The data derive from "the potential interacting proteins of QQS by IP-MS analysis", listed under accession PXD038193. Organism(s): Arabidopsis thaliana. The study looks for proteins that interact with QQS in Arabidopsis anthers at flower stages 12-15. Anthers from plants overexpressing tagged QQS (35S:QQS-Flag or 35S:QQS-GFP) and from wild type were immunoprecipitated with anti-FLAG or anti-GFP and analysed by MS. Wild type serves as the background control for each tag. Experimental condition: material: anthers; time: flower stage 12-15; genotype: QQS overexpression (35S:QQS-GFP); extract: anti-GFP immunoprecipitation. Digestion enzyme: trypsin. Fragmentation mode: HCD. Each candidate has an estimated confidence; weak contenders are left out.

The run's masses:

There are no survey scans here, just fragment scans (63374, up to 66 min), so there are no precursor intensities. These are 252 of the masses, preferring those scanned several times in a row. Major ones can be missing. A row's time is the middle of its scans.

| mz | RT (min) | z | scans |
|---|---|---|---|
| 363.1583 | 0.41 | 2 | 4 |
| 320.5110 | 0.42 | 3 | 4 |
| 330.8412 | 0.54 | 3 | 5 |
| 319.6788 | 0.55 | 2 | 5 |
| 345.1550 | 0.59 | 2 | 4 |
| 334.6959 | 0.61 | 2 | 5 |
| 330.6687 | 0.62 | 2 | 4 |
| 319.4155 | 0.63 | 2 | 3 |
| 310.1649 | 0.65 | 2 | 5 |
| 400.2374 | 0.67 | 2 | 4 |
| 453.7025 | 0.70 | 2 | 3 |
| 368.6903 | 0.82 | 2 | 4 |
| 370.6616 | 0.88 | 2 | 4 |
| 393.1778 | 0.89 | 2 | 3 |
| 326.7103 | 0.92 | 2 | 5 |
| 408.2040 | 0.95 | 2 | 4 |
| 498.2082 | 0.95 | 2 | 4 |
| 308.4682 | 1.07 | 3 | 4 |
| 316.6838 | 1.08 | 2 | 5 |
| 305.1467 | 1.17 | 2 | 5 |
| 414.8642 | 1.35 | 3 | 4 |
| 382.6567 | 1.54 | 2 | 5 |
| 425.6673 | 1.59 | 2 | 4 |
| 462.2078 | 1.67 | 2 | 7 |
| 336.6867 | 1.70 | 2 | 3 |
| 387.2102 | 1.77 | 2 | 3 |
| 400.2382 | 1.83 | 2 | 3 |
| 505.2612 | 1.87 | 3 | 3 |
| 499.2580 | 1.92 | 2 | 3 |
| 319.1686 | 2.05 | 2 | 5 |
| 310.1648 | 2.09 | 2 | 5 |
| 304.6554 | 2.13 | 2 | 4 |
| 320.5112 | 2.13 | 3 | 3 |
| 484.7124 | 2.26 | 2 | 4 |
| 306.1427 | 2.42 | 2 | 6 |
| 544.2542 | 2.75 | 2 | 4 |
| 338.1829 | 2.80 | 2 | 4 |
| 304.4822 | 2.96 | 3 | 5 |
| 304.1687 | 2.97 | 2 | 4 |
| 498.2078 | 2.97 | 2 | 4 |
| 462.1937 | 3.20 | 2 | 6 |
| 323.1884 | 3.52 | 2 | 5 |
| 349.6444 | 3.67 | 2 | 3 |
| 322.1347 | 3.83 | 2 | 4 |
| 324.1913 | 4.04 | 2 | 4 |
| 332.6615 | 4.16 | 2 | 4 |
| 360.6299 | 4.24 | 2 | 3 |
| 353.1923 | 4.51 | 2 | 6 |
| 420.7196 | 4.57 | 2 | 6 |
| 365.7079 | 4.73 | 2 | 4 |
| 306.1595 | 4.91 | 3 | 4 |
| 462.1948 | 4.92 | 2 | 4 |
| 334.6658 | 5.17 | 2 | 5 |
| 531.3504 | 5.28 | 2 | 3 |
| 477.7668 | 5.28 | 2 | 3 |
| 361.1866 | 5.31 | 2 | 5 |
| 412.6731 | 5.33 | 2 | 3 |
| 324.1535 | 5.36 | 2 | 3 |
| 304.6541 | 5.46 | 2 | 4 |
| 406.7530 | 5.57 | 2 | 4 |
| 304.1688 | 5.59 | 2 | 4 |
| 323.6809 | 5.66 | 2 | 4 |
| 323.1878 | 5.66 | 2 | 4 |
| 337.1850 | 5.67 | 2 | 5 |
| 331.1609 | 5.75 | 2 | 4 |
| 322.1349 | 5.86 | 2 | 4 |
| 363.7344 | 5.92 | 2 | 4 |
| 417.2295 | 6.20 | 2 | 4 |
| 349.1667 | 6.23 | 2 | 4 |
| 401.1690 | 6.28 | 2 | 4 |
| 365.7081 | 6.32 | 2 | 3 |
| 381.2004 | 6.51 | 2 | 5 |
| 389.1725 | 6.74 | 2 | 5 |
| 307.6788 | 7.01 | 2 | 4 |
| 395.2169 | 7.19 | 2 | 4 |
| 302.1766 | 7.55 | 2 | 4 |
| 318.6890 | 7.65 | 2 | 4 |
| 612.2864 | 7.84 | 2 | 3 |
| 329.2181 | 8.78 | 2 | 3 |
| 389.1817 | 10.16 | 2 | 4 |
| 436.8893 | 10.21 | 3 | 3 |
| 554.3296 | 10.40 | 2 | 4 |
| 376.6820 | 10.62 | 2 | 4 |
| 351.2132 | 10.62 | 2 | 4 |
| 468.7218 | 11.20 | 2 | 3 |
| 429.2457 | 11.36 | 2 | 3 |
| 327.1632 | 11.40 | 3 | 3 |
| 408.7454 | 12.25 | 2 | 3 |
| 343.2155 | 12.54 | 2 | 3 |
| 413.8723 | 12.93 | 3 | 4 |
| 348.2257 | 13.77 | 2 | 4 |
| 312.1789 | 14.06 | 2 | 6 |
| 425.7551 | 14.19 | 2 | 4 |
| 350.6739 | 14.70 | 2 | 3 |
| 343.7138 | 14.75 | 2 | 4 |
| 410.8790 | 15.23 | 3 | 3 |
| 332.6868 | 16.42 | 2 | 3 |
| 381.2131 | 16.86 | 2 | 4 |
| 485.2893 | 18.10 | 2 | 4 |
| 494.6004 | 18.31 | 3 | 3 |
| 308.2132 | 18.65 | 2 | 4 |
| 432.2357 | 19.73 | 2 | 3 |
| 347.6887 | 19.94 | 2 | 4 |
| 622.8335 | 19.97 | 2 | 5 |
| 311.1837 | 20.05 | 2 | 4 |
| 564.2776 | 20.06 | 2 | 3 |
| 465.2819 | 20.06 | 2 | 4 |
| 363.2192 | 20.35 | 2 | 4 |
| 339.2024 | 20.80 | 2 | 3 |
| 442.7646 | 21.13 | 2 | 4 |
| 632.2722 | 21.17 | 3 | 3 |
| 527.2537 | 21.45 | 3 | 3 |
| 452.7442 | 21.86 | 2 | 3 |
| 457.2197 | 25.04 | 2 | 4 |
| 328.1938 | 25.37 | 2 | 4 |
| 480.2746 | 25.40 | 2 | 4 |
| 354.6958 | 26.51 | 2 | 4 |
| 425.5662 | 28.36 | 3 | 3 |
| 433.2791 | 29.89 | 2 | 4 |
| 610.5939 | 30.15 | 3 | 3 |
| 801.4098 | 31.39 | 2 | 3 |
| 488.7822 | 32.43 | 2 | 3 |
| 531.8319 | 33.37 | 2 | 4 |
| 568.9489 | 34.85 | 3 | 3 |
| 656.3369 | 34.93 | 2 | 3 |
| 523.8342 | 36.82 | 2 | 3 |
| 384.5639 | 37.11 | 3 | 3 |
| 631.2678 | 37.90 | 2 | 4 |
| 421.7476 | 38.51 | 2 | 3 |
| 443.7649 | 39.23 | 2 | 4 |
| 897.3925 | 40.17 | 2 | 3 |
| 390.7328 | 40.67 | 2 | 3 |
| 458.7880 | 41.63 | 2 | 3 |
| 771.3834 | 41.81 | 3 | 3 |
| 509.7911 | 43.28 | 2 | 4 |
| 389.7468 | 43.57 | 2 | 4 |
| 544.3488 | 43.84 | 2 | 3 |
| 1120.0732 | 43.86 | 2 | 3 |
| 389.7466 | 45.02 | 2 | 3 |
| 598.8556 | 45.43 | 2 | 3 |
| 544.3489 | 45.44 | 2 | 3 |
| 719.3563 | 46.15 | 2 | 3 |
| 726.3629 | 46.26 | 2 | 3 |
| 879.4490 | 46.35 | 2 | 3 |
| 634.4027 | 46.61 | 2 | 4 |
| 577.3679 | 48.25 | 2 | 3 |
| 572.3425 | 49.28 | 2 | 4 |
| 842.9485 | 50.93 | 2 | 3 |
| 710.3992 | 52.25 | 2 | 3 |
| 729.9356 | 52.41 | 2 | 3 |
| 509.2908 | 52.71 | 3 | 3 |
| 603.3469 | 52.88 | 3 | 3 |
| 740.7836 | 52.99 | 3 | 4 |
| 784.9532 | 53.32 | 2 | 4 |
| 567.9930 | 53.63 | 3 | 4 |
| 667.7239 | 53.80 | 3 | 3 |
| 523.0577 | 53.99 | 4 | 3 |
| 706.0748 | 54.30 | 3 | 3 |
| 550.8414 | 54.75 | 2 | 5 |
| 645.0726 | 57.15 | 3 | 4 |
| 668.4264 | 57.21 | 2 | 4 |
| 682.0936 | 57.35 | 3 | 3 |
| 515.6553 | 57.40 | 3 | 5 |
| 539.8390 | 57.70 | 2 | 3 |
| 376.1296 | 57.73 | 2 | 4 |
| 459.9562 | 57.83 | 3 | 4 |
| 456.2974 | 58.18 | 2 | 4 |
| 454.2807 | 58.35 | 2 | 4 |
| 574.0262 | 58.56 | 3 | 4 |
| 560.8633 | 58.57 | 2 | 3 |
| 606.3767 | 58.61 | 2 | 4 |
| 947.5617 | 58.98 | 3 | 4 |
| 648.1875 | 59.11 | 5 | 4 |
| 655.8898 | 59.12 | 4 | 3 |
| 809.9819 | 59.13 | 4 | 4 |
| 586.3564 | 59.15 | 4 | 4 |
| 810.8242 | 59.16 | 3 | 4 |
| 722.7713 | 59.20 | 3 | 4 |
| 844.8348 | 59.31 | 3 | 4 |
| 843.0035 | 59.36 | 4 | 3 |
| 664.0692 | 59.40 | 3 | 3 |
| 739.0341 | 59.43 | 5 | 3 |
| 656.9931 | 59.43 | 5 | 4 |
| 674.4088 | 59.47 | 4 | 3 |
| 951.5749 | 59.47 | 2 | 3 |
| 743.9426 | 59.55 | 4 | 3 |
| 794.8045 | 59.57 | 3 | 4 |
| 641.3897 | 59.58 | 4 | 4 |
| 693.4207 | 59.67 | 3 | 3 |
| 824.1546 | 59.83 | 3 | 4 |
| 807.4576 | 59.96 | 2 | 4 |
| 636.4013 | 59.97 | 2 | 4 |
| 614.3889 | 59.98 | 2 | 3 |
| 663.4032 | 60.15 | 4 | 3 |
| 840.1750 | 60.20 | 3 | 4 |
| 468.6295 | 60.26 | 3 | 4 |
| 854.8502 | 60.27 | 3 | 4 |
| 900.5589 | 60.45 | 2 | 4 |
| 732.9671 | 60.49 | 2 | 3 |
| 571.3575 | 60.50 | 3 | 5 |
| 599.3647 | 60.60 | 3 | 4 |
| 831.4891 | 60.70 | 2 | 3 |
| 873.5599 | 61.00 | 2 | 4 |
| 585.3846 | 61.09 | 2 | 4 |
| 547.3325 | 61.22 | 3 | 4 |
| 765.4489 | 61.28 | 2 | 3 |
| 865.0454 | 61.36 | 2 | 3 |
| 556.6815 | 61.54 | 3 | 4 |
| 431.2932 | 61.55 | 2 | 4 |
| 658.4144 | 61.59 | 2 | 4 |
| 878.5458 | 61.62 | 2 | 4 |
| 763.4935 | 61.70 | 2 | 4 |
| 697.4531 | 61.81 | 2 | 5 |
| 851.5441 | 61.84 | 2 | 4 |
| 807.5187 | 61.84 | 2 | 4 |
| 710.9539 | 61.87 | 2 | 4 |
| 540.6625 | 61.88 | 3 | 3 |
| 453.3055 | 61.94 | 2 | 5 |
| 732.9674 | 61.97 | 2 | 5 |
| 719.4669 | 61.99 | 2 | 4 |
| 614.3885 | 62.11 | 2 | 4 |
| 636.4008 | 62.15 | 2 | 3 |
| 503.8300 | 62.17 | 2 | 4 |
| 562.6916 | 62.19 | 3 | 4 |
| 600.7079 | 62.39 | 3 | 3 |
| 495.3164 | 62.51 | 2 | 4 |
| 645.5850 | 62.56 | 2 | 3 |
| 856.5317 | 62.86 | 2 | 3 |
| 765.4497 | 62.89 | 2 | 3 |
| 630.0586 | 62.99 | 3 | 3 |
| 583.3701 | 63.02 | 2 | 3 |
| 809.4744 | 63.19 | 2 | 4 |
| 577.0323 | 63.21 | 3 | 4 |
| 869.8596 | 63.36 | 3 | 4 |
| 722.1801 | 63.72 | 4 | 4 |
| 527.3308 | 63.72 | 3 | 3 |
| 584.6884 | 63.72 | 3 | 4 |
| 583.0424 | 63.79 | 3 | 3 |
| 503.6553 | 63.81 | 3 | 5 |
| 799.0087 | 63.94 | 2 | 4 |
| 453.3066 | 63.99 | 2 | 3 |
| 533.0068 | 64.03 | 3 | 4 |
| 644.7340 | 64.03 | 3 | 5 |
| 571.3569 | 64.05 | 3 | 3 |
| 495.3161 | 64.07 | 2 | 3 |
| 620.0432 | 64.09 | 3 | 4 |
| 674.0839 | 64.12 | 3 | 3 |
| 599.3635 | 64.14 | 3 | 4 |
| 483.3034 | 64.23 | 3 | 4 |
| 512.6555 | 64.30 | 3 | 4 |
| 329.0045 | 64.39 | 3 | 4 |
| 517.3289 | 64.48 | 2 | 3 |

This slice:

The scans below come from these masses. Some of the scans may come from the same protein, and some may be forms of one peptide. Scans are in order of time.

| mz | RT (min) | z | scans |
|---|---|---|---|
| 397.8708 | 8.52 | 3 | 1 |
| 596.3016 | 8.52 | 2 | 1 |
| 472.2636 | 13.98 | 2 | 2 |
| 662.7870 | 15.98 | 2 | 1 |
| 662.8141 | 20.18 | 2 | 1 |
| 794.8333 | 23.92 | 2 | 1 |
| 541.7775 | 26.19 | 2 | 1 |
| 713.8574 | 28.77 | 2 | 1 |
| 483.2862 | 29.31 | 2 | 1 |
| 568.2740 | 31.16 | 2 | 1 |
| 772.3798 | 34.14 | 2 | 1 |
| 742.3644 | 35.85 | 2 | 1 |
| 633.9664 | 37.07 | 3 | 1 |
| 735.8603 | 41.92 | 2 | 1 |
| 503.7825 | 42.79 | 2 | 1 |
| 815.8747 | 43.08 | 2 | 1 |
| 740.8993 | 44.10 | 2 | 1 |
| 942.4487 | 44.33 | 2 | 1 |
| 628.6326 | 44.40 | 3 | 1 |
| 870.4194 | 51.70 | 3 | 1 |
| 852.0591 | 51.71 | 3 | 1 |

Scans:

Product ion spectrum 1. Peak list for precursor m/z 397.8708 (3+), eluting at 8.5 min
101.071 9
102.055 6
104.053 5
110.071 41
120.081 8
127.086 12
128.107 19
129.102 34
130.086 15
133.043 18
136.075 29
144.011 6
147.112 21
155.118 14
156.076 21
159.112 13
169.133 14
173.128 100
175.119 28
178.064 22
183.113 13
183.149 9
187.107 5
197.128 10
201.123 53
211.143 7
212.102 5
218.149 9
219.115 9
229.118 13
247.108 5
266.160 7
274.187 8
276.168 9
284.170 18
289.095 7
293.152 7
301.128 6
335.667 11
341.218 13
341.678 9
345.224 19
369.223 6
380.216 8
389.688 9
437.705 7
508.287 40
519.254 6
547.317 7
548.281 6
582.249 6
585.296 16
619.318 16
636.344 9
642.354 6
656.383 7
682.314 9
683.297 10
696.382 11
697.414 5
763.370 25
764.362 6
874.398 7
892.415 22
Best candidate: VTVESQTYHK - 99%
Protein: LIM domain-containing protein WLIM2b (WLIM2B, Q9M047)
Assigned peaks:
  101.071 Imm-Q
  102.055 Imm-E
  110.071 Imm-H
  129.102 y1-H2O+
  130.086 y1-NH3+
  136.075 Imm-Y
  147.112 y1+
  173.128 a2+
  183.113 b2-H2O+
  201.123 b2+
  266.160 y2-H2O+
  284.170 y2+
  437.705 y7-H2O++
  548.281 y4+
  763.370 y6+
  874.398 y7-H2O+
  892.415 y7+

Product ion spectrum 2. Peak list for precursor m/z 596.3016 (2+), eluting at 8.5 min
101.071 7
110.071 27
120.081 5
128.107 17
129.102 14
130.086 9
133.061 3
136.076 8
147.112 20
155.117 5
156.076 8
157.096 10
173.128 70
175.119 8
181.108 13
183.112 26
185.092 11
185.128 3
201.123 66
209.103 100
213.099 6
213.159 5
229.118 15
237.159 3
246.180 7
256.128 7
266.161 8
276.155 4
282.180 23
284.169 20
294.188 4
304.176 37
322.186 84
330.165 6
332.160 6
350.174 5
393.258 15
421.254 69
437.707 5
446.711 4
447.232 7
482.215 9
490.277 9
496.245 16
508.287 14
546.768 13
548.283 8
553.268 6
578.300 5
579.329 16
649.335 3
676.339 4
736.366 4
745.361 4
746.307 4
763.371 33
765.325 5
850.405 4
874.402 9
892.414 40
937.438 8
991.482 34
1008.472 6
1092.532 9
Same neutral mass as scan 1, at another charge and at about the same time. The peaks in common include scan 1's b2+, y1+, y2+, y4+, y6+ and y7+.
Best candidate: VTVESQTYHK - 99%
Protein: LIM domain-containing protein WLIM2b (WLIM2B, Q9M047)
Assigned peaks:
  101.071 Imm-Q
  110.071 Imm-H
  129.102 y1-H2O+
  130.086 y1-NH3+
  136.076 Imm-Y
  147.112 y1+
  173.128 a2+
  183.112 b2-H2O+
  201.123 b2+
  229.118 int. VE
  266.161 y2-H2O+
  282.180 b3-H2O+
  284.169 y2+
  330.165 int. TVE
  437.707 y7-H2O++
  446.711 y7++
  447.232 y3+
  496.245 y8++
  546.768 y9++
  548.283 y4+
  676.339 y5+
  763.371 y6+
  874.402 y7-H2O+
  892.414 y7+
  991.482 y8+
  1092.532 y9+

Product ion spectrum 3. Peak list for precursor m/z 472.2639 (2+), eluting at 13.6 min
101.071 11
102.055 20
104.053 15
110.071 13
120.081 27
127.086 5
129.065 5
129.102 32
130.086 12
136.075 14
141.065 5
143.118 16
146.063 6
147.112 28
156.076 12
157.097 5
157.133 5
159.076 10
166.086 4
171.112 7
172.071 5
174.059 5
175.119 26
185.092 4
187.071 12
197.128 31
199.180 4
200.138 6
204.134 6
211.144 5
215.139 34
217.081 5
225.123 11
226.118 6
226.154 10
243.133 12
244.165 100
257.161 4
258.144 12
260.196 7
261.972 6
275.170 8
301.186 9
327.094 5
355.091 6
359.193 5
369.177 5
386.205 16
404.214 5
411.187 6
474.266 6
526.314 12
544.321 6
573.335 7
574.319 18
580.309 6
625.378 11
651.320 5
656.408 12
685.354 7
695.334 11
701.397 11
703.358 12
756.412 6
Best candidate: LEQVEVAR - 90%
Protein: Structural maintenance of chromosomes protein 3 (SMC3, Q56YN8)
Assigned peaks:
  101.071 Imm-Q
  102.055 Imm-E
  175.119 y1+
  215.139 a2+
  225.123 b2-H2O+
  243.133 b2+
  474.266 y4+
  573.335 y5+
  701.397 y6+

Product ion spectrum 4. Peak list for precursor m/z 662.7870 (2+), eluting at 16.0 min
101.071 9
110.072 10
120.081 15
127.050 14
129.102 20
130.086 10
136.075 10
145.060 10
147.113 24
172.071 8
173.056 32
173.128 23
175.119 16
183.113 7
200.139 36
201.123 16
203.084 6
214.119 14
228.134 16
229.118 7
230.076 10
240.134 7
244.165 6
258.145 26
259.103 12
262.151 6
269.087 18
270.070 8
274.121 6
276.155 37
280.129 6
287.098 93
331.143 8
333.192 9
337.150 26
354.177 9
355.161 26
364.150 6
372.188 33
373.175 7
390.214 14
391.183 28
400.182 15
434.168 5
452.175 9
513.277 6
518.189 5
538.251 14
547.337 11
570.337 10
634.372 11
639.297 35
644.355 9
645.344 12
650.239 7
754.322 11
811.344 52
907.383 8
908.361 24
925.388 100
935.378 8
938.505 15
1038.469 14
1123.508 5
Best candidate: GDNINGDTFDEK - 99%
Protein: Phospho-2-dehydro-3-deoxyheptonate aldolase 1, chloroplastic (DHS1, P29976)
Assigned peaks:
  120.081 Imm-F
  129.102 y1-H2O+
  130.086 y1-NH3+
  145.060 a2+
  147.113 y1+
  172.071 int. NG
  173.056 b2+
  200.139 int. NI-CO
  228.134 int. NI
  230.076 int. DN
  258.145 y2-H2O+
  259.103 a3+
  269.087 b3-H2O+
  270.070 b3-NH3+
  276.155 y2+
  287.098 b3+
  364.150 int. DTF
  372.188 a4+
  373.175 y3-H2O+
  391.183 y3+
  400.182 b4+
  538.251 y4+
  639.297 y5+
  754.322 y6+
  811.344 y7+
  907.383 y8-H2O+
  908.361 y8-NH3+
  925.388 y8+
  1038.469 y9+

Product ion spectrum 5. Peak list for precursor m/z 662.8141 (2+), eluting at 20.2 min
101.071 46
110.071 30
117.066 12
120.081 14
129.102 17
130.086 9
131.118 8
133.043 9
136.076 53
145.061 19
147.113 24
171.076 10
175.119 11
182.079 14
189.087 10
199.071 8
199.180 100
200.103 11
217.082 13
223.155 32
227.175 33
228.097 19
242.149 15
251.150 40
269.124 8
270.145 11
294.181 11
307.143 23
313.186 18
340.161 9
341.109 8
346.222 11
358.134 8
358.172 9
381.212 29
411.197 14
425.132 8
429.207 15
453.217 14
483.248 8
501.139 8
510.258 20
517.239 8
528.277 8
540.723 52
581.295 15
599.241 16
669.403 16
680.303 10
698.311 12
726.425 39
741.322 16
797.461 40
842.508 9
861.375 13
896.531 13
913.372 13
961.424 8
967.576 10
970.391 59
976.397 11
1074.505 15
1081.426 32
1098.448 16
Best candidate: LLQGGDC[+57.0215]AESFK - 99%
Protein: Phospho-2-dehydro-3-deoxyheptonate aldolase 1, chloroplastic (DHS1, P29976)
Assigned peaks:
  101.071 Imm-Q
  120.081 Imm-F
  129.102 y1-H2O+
  130.086 y1-NH3+
  133.043 Imm-C(cam)
  147.113 y1+
  199.180 a2+
  227.175 b2+
  294.181 y2+
  358.134 int. QGGD
  381.212 y3+
  510.258 y4+
  540.723 y10-H2O++
  581.295 y5+
  741.322 y6+
  913.372 y8+
  970.391 y9+
  1081.426 y10-NH3+
  1098.448 y10+

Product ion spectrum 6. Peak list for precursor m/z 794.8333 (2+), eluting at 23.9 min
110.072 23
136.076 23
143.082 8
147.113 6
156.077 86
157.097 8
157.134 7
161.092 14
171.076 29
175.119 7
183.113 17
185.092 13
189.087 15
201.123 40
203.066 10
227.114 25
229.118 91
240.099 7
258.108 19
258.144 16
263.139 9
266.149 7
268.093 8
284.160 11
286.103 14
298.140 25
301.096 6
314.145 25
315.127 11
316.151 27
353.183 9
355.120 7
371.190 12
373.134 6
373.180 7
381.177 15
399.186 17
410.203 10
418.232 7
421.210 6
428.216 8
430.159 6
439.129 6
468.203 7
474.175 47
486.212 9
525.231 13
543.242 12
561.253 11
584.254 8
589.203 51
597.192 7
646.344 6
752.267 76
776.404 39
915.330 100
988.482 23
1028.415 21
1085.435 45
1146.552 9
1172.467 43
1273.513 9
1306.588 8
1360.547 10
Best candidate: LDSTSGLYYDC[+57.0215]SAH - 99%
Protein: Phospho-2-dehydro-3-deoxyheptonate aldolase 1, chloroplastic (DHS1, P29976)
Assigned peaks:
  110.072 Imm-H
  136.076 Imm-Y
  156.077 y1+
  161.092 int. ST-CO
  171.076 int. ST-H2O
  189.087 int. ST
  201.123 a2+
  203.066 int. DS
  227.114 y2+
  229.118 b2+
  258.144 int. SGL
  298.140 b3-H2O+
  314.145 y3+
  316.151 b3+
  399.186 b4-H2O+
  421.210 int. SGLY
  439.129 int. YDC[+57.0215]
  474.175 y4+
  543.242 b6-H2O+
  561.253 b6+
  589.203 y5+
  752.267 y6+
  915.330 y7+
  1028.415 y8+
  1085.435 y9+
  1172.467 y10+
  1273.513 y11+
  1360.547 y12+

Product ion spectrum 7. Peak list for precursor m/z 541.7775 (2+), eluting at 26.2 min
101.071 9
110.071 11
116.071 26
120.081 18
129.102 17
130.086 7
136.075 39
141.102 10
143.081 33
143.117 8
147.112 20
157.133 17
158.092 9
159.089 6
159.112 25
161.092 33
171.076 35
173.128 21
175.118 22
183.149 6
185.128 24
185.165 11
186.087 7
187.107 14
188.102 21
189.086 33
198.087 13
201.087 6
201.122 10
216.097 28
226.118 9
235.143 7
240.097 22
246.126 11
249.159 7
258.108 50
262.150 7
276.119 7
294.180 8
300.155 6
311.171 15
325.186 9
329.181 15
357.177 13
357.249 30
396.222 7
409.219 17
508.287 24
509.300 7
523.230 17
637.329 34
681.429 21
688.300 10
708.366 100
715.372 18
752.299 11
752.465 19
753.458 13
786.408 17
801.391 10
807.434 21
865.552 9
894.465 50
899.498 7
Best candidate: STSVAEVFSR - 99%
Protein: Tubulin alpha-2 chain (TUBA2, B9DGT7) (or a close relative)
Assigned peaks:
  120.081 Imm-F
  158.092 y1-NH3+
  159.112 int. SV-CO
  161.092 a2+
  171.076 b2-H2O+
  175.118 y1+
  187.107 int. SV
  189.086 b2+
  201.087 int. AE
  258.108 b3-H2O+
  262.150 y2+
  276.119 b3+
  300.155 int. VAE
  357.177 b4-H2O+
  409.219 y3+
  508.287 y4+
  637.329 y5+
  708.366 y6+
  807.434 y7+
  894.465 y8+

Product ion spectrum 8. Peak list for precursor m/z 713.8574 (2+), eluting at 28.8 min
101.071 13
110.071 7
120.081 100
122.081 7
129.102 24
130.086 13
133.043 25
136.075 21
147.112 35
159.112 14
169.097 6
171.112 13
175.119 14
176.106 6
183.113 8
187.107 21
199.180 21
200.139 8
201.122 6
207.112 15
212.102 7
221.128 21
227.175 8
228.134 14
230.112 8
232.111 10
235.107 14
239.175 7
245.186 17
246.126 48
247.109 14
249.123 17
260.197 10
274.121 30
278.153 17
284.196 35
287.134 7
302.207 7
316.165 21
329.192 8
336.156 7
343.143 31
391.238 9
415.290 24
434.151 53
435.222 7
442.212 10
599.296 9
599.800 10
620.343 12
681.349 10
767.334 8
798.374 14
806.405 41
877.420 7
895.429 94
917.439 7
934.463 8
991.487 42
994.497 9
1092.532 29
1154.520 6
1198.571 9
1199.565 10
Best candidate: VSFTGQGETQLMK as its M+1 isotope - 99%
Protein: Structural maintenance of chromosomes protein 3 (SMC3, Q56YN8)
Assigned peaks:
  101.071 Imm-Q
  120.081 Imm-F
  129.102 y1-H2O+
  130.086 y1-NH3+
  147.112 y1+
  159.112 a2+
  169.097 b2-H2O+
  187.107 b2+
  278.153 y2+
  287.134 int. TGQ
  316.165 b3-H2O+
  336.156 int. SFT
  391.238 y3+
  435.222 b4+
  620.343 y5+
  806.405 y7+
  917.439 y8-NH3+
  934.463 y8+
  991.487 y9+
  1092.532 y10+

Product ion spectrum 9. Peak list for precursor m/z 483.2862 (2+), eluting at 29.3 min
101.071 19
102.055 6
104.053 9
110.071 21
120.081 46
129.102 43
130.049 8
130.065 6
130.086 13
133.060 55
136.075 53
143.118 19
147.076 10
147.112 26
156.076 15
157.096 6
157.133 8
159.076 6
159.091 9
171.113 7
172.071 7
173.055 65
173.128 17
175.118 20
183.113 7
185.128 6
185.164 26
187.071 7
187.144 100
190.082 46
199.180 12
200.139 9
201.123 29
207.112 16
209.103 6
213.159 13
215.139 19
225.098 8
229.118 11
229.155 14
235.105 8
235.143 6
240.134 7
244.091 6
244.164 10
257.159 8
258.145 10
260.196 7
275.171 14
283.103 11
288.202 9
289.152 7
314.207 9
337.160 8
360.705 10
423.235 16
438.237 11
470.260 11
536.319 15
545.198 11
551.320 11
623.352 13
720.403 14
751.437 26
Best candidate: TLSILYQK - 99%
Protein: Structural maintenance of chromosomes protein 3 (SMC3, Q56YN8)
Assigned peaks:
  101.071 Imm-Q
  129.102 y1-H2O+
  130.086 y1-NH3+
  136.075 Imm-Y
  147.112 y1+
  187.144 a2+
  215.139 b2+
  257.159 y2-H2O+
  258.145 y2-NH3+
  275.171 y2+
  314.207 int. LSI
  438.237 y3+
  551.320 y4+
  751.437 y6+

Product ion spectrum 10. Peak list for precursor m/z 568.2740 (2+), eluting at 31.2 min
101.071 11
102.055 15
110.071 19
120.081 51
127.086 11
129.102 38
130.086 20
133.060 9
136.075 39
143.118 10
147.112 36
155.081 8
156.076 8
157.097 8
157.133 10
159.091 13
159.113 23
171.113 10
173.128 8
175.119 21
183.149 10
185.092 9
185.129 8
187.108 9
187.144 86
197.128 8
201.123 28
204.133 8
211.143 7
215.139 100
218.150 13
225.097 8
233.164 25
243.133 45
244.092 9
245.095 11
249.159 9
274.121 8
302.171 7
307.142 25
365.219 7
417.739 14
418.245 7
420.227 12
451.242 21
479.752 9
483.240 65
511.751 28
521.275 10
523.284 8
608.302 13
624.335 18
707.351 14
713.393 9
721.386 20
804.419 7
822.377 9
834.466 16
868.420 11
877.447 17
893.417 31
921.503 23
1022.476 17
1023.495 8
Best candidate: LEADWTLC[+57.0215]K - 99%
Protein: Structural maintenance of chromosomes protein 3 (SMC3, Q56YN8)
Assigned peaks:
  102.055 Imm-E
  129.102 y1-H2O+
  130.086 y1-NH3+
  147.112 y1+
  159.091 Imm-W
  215.139 a2+
  243.133 b2+
  307.142 y2+
  420.227 y3+
  521.275 y4+
  707.351 y5+
  822.377 y6+
  893.417 y7+
Apparently also in the isolation window: IGPM[+15.9949]LNEFAK (2+, m/z 568.29): b2+ 171.113, y2+ 218.150, y3+ 365.219, y5+ 608.302, y6+ 721.386, y7+ 868.420

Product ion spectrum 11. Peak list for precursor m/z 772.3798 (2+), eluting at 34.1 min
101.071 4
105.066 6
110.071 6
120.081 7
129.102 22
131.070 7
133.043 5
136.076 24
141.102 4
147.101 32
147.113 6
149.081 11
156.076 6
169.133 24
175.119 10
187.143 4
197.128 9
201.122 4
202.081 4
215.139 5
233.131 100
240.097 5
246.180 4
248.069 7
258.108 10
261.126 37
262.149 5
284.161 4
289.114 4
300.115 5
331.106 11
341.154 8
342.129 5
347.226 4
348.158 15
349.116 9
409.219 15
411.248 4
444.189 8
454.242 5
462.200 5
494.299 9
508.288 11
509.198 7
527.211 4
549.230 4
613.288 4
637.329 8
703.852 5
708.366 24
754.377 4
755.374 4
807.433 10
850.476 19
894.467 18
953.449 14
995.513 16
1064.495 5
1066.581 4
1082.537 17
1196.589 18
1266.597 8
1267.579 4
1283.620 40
Against scan 7, this peptide measures about 461.20 Da heavier. Shared peaks include that scan's y1+, y2+, y3+, y4+, y5+, y6+, y7+ and y8+.
Best candidate: M[+15.9949]ISNSTSVAEVFSR - 90%
Protein: Tubulin alpha-2 chain (TUBA2, B9DGT7) (or a close relative)
Assigned peaks:
  120.081 Imm-F
  175.119 y1+
  197.128 b2-CH4SO+
  201.122 int. IS
  202.081 int. SN
  233.131 a2+
  261.126 b2+
  262.149 y2+
  284.161 b3-CH4SO+
  289.114 int. SNS
  348.158 b3+
  409.219 y3+
  444.189 b4-H2O+
  462.200 b4+
  508.288 y4+
  549.230 b5+
  637.329 y5+
  708.366 y6+
  807.433 y7+
  894.467 y8+
  995.513 y9+
  1082.537 y10+
  1196.589 y11+
  1266.597 y12-NH3+
  1283.620 y12+

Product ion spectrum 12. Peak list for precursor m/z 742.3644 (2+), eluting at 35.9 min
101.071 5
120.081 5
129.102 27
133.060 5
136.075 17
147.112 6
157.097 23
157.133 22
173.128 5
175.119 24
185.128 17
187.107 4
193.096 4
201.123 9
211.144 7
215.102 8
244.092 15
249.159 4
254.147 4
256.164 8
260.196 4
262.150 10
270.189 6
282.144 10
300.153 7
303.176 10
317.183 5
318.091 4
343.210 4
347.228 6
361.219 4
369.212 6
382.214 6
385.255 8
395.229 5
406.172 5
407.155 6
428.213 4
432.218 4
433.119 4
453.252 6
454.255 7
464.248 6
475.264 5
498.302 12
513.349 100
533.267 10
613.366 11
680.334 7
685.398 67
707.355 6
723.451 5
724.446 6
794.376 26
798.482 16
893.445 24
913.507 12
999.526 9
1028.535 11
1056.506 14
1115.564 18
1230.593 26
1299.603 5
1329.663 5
Best candidate: ALDQYVNFTEQR - 99%
Protein: Structural maintenance of chromosomes protein 3 (SMC3, Q56YN8)
Assigned peaks:
  101.071 Imm-Q
  120.081 Imm-F
  136.075 Imm-Y
  157.133 a2+
  175.119 y1+
  185.128 b2+
  282.144 b3-H2O+
  300.153 b3+
  303.176 y2+
  407.155 int. DQY
  428.213 b4+
  432.218 y3+
  533.267 y4+
  680.334 y5+
  794.376 y6+
  893.445 y7+
  1056.506 y8+
  1299.603 y10+

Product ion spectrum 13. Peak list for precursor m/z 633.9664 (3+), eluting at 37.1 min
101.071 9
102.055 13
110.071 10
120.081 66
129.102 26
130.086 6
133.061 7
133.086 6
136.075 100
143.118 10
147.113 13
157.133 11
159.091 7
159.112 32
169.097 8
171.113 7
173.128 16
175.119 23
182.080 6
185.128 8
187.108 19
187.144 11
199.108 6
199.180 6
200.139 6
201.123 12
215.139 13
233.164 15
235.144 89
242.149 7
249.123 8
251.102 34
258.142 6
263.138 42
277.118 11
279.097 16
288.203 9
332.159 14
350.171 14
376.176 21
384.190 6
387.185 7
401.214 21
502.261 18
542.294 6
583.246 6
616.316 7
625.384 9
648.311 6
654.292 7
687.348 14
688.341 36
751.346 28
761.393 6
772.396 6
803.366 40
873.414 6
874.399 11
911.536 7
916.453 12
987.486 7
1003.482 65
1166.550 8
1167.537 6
Best candidate: SVAEITNSAFEPASM[+15.9949]MAK - 50% / SVAEITNSAFEPASMM[+15.9949]AK - 35%
The fragments leave the site open.
Protein: Tubulin alpha-2 chain (TUBA2, B9DGT7) (or a close relative)
Assigned peaks for the leading candidate:
  102.055 Imm-E
  120.081 Imm-F
  129.102 y1-H2O+
  130.086 y1-NH3+
  147.113 y1+
  159.112 a2+
  169.097 b2-H2O+
  187.108 b2+
  200.139 y2-H2O+
  201.123 y2-NH3+
  258.142 b3+
  332.159 y3-NH3+
  376.176 y7++
  387.185 b4+
  654.292 y6+
  687.348 y7-CH4SO+
  751.346 y7+

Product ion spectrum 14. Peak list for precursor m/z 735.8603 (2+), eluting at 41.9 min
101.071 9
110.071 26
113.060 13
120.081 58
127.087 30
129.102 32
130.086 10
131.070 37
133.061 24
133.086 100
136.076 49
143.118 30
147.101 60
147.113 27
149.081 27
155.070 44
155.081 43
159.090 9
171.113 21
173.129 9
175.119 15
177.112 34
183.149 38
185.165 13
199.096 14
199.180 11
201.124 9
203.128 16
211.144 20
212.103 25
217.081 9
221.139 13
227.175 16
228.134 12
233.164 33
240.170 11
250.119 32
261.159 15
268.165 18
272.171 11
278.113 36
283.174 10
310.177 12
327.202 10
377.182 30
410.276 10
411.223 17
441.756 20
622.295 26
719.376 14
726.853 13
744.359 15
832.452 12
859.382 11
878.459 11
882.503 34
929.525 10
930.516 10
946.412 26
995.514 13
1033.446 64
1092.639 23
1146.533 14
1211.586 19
Best candidate: GLGPLSSDAFDTYK - 99%
Protein: Structural maintenance of chromosomes protein 3 (SMC3, Q56YN8)
Assigned peaks:
  120.081 Imm-F
  129.102 y1-H2O+
  130.086 y1-NH3+
  136.076 Imm-Y
  143.118 a2+
  147.113 y1+
  171.113 b2+
  228.134 b3+
  268.165 int. LGP
  310.177 y2+
  411.223 y3+
  622.295 y11++
  726.853 precursor-H2O++
  744.359 y6+
  859.382 y7+
  946.412 y8+
  1033.446 y9+
  1146.533 y10+

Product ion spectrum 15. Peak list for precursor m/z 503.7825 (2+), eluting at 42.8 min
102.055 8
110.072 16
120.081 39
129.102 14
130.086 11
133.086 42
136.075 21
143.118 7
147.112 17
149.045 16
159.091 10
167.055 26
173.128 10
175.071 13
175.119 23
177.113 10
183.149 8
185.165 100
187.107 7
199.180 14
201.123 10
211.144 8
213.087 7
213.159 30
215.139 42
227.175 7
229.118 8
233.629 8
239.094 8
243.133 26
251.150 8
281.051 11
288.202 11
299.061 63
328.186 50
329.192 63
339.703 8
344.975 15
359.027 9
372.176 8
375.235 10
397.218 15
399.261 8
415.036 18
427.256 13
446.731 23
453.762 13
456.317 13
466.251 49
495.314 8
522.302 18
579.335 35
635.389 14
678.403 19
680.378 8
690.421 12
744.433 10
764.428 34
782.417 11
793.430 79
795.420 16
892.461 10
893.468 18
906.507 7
Best candidate: LEELFSLR - 99%
Protein: Structural maintenance of chromosomes protein 3 (SMC3, Q56YN8)
Assigned peaks:
  102.055 Imm-E
  120.081 Imm-F
  175.119 y1+
  215.139 a2+
  243.133 b2+
  288.202 y2+
  372.176 b3+
  375.235 y3+
  522.302 y4+
  635.389 y5+
  764.428 y6+
  893.468 y7+

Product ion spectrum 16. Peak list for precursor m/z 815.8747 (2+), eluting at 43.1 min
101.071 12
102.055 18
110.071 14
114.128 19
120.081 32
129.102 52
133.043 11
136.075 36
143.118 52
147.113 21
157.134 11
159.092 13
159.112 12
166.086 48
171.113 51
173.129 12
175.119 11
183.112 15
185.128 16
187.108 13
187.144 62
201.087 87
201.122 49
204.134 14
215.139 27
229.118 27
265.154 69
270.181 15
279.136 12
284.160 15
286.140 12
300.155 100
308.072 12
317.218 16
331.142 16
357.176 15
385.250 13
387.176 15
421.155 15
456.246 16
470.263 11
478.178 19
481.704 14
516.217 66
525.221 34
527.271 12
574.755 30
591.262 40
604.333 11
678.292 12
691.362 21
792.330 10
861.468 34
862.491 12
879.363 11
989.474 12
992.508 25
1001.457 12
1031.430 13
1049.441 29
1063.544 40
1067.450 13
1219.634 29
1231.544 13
Best candidate: AVC[+57.0215]M[+15.9949]ISNSTSVAEVF - 99%
Protein: Tubulin alpha-2 chain (TUBA2, B9DGT7) (or a close relative)
Assigned peaks:
  102.055 Imm-E
  120.081 Imm-F
  133.043 Imm-C(cam)
  143.118 a2+
  166.086 y1+
  171.113 b2+
  265.154 y2+
  300.155 int. VAE
  331.142 b3+
  421.155 int. C[+57.0215]M[+15.9949]I
  478.178 b4+
  591.262 b5+
  678.292 b6+
  792.330 b7+
  879.363 b8+
  1049.441 b10-H2O+
  1067.450 b10+

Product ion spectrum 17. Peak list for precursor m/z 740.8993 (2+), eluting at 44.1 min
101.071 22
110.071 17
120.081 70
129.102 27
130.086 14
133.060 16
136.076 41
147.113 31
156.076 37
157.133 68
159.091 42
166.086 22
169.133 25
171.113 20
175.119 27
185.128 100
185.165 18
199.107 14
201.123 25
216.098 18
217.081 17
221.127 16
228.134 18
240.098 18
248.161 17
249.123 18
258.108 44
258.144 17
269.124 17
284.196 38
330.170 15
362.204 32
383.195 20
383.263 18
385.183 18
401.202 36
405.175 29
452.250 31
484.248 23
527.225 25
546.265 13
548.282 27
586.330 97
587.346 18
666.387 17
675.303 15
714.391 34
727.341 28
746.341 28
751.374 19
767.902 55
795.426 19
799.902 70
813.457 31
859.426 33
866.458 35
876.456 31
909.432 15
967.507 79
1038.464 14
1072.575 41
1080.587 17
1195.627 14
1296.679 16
Best candidate: LATDITAETLGFTK - 99%
Protein: GDSL esterase/lipase APG (APG, Q9LU14)
Assigned peaks:
  120.081 Imm-F
  129.102 y1-H2O+
  130.086 y1-NH3+
  147.113 y1+
  157.133 a2+
  185.128 b2+
  248.161 y2+
  383.195 b4-H2O+
  401.202 b4+
  452.250 y4+
  666.387 y6+
  795.426 y7+
  866.458 y8+
  967.507 y9+
  1080.587 y10+
  1195.627 y11+
  1296.679 y12+

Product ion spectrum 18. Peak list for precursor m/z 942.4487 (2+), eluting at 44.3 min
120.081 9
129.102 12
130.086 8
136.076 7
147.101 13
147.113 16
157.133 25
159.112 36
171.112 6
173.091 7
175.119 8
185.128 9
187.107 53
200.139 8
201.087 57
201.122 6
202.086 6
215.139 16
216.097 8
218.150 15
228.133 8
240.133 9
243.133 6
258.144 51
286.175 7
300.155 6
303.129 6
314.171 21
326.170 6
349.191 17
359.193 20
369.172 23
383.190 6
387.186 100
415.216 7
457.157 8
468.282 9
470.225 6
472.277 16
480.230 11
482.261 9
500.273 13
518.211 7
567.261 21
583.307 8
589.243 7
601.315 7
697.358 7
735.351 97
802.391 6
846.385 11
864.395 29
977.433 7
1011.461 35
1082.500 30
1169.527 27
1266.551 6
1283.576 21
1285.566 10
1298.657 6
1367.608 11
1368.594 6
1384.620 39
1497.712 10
Best candidate: SVAEITNSAFEPASMMAK - 99%
Protein: Tubulin alpha-2 chain (TUBA2, B9DGT7) (or a close relative)
Assigned peaks:
  120.081 Imm-F
  129.102 y1-H2O+
  130.086 y1-NH3+
  147.113 y1+
  159.112 a2+
  171.112 int. VA
  173.091 int. AE-CO
  187.107 b2+
  200.139 y2-H2O+
  201.087 int. AE
  201.122 y2-NH3+
  215.139 int. IT
  216.097 int. TN
  218.150 y2+
  240.133 b3-H2O+
  243.133 int. EI
  258.144 b3+
  300.155 int. VAE
  303.129 int. TNS
  314.171 int. AEI
  349.191 y3+
  359.193 a4+
  369.172 b4-H2O+
  387.186 b4+
  415.216 int. AEIT
  472.277 a5+
  480.230 y4+
  482.261 b5-H2O+
  500.273 b5+
  518.211 int. PASMM
  567.261 y5+
  583.307 b6-H2O+
  589.243 int. PASMMA
  601.315 b6+
  735.351 y7+
  802.391 b8+
  846.385 y8-H2O+
  864.395 y8+
  1011.461 y9+
  1082.500 y10+
  1169.527 y11+
  1266.551 y12-NH3+
  1283.576 y12+
  1384.620 y13+
  1497.712 y14+

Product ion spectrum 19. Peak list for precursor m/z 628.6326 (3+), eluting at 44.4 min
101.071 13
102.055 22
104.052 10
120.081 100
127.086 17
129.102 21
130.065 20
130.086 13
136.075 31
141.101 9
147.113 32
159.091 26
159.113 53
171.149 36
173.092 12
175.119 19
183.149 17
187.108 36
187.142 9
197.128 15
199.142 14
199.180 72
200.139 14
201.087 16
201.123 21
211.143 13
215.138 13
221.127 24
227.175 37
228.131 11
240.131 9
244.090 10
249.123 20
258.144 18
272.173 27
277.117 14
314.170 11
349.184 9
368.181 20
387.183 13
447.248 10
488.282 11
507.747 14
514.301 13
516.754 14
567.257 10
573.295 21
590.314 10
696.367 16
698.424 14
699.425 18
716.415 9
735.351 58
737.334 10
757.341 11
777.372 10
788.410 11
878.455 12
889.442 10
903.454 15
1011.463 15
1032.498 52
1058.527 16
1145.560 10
Same neutral mass as scan 18, in a different charge state and at about the same time. Shared peaks include scan 18's b2+, b3+, b4+, y1+, y5+, y7+ and y9+.
Best candidate: SVAEITNSAFEPASMMAK - 90%
Protein: Tubulin alpha-2 chain (TUBA2, B9DGT7) (or a close relative)
Assigned peaks:
  102.055 Imm-E
  104.052 Imm-M
  120.081 Imm-F
  129.102 y1-H2O+
  130.086 y1-NH3+
  147.113 y1+
  159.113 a2+
  187.108 b2+
  200.139 y2-H2O+
  201.123 y2-NH3+
  240.131 b3-H2O+
  258.144 b3+
  314.170 int. AEI
  368.181 y7++
  387.183 b4+
  567.257 y5+
  735.351 y7+
  1011.463 y9+

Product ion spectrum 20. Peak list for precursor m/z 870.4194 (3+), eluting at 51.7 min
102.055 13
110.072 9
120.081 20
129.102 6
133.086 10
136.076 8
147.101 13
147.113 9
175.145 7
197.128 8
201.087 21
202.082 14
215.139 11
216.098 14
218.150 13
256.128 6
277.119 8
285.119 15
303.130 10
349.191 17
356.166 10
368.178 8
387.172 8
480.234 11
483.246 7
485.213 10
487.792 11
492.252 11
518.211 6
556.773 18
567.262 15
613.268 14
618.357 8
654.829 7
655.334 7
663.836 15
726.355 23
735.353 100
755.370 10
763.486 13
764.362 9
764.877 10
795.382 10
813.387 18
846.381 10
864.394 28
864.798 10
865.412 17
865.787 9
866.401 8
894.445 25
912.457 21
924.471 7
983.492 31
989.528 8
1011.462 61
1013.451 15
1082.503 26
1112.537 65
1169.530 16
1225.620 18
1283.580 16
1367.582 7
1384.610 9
Against scan 18, this peptide measures about 725.35 Da heavier. The peaks in common include scan 18's y5+, y7+, y8+, y9+, y10+, y11+, y12+ and y13+. Shifted by that mass: scan 18's b2+ to 912.457 (b8+ here), b3+ to 983.492 (b9+ here), b4+ to 1112.537 (b10+ here), b5+ to 1225.620 (b11+ here).
Best candidate: AFHEQLSVAEITNSAFEPASMMAK - 99%
Protein: Tubulin alpha-2 chain (TUBA2, B9DGT7) (or a close relative)
Assigned peaks:
  102.055 Imm-E
  110.072 Imm-H
  120.081 Imm-F
  129.102 y1-H2O+
  147.113 y1+
  197.128 int. IT-H2O
  201.087 int. AE
  202.082 int. NS
  215.139 int. IT
  216.098 int. TN
  218.150 y2+
  256.128 int. PAS
  277.119 int. FE
  285.119 int. TNS-H2O
  303.130 int. TNS
  349.191 y3+
  368.178 y7++
  387.172 int. PASM
  480.234 y4+
  483.246 b9-H2O++
  485.213 b4+
  492.252 b9++
  518.211 int. PASMM
  556.773 b10++
  567.262 y5+
  613.268 b5+
  654.829 b12-H2O++
  655.334 b12-H2O++ M+1
  663.836 b12++
  726.355 b6+
  735.353 y7+
  755.370 b14-H2O++
  795.382 b7-H2O+
  813.387 b7+
  846.381 y8-H2O+
  864.394 y8+
  894.445 b8-H2O+
  912.457 b8+
  983.492 b9+
  1011.462 y9+
  1082.503 y10+
  1112.537 b10+
  1169.530 y11+
  1225.620 b11+
  1283.580 y12+
  1367.582 y13-NH3+
  1384.610 y13+

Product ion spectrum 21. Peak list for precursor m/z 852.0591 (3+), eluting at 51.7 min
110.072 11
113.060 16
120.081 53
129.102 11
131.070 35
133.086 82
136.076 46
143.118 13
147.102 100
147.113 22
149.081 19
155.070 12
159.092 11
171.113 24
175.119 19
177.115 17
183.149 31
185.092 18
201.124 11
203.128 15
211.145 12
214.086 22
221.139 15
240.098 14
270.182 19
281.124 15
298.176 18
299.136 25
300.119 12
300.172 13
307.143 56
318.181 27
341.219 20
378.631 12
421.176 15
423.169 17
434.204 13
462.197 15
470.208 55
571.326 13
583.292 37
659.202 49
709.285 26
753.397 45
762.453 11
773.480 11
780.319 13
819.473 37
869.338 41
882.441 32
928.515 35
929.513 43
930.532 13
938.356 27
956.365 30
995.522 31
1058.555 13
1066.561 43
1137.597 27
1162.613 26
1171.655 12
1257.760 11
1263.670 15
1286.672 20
Best candidate: C[+57.0215]SHGGC[+57.0215]PISPSNYAALEGILYC[+57.0215]K - 99%
Protein: LIM domain-containing protein WLIM2b (WLIM2B, Q9M047) (or a close relative)
Assigned peaks:
  110.072 Imm-H
  129.102 y1-H2O+
  136.076 Imm-Y
  147.113 y1+
  281.124 int. PSN-H2O
  298.176 int. PIS
  299.136 int. PSN
  307.143 y2+
  378.631 b7++
  462.197 int. PSNY
  470.208 y3+
  583.292 y4+
  659.202 b6+
  709.285 b13++
  753.397 y6+
  780.319 b15++
  869.338 b8+
  882.441 y7+
  938.356 b9-H2O+
  956.365 b9+
  995.522 y8+
  1066.561 y9+
  1137.597 y10+

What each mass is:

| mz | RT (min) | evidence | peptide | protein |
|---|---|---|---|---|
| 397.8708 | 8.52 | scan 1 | VTVESQTYHK | WLIM2B |
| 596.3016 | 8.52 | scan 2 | VTVESQTYHK | WLIM2B |
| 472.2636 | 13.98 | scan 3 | LEQVEVAR | SMC3 |
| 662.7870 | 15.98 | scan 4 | GDNINGDTFDEK | DHS1 |
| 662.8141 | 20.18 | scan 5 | LLQGGDC[+57.0215]AESFK | DHS1 |
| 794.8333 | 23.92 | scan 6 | LDSTSGLYYDC[+57.0215]SAH | DHS1 |
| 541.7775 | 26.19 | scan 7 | STSVAEVFSR | TUBA2 (or a close relative) |
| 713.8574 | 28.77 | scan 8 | VSFTGQGETQLMK as its M+1 isotope | SMC3 |
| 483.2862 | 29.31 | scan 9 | TLSILYQK | SMC3 |
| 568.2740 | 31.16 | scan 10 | LEADWTLC[+57.0215]K | SMC3 |
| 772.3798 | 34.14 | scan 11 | M[+15.9949]ISNSTSVAEVFSR | TUBA2 (or a close relative) |
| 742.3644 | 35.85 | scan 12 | ALDQYVNFTEQR | SMC3 |
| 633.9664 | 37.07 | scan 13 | SVAEITNSAFEPASM[+15.9949]MAK (site uncertain) | TUBA2 (or a close relative) |
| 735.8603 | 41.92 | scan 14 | GLGPLSSDAFDTYK | SMC3 |
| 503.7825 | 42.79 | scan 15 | LEELFSLR | SMC3 |
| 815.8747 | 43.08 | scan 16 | AVC[+57.0215]M[+15.9949]ISNSTSVAEVF | TUBA2 (or a close relative) |
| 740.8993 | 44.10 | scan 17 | LATDITAETLGFTK | APG |
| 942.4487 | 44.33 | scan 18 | SVAEITNSAFEPASMMAK | TUBA2 (or a close relative) |
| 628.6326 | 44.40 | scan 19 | SVAEITNSAFEPASMMAK | TUBA2 (or a close relative) |
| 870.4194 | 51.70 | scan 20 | AFHEQLSVAEITNSAFEPASMMAK | TUBA2 (or a close relative) |
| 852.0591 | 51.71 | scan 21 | C[+57.0215]SHGGC[+57.0215]PISPSNYAALEGILYC[+57.0215]K | WLIM2B (or a close relative) |

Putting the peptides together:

- Scans 1, 2 and 21: 2 peptides of LIM domain-containing protein WLIM2b (WLIM2B, Q9M047). These scans cover residues 121-130 and 135-157 of its 199 residues. 1 of the peptides could also come from a close relative.
- Scans 3, 8, 9, 10, 12, 14 and 15: 7 peptides of Structural maintenance of chromosomes protein 3 (SMC3, Q56YN8). These scans cover residues 239-246, 371-378, 711-719, 912-919, 935-948, 976-987 and 1085-1097 of its 1204 residues.
- Scans 4, 5 and 6: 3 peptides of Phospho-2-dehydro-3-deoxyheptonate aldolase 1, chloroplastic (DHS1, P29976). These scans cover residues 133-144, 204-215 and 318-331 of its 525 residues.
- Scans 7, 11, 13, 16, 18, 19 and 20: 5 peptides of Tubulin alpha-2 chain (TUBA2, B9DGT7). These scans cover residues 281-304 and 374-390 of its 450 residues. Each could also come from a close relative.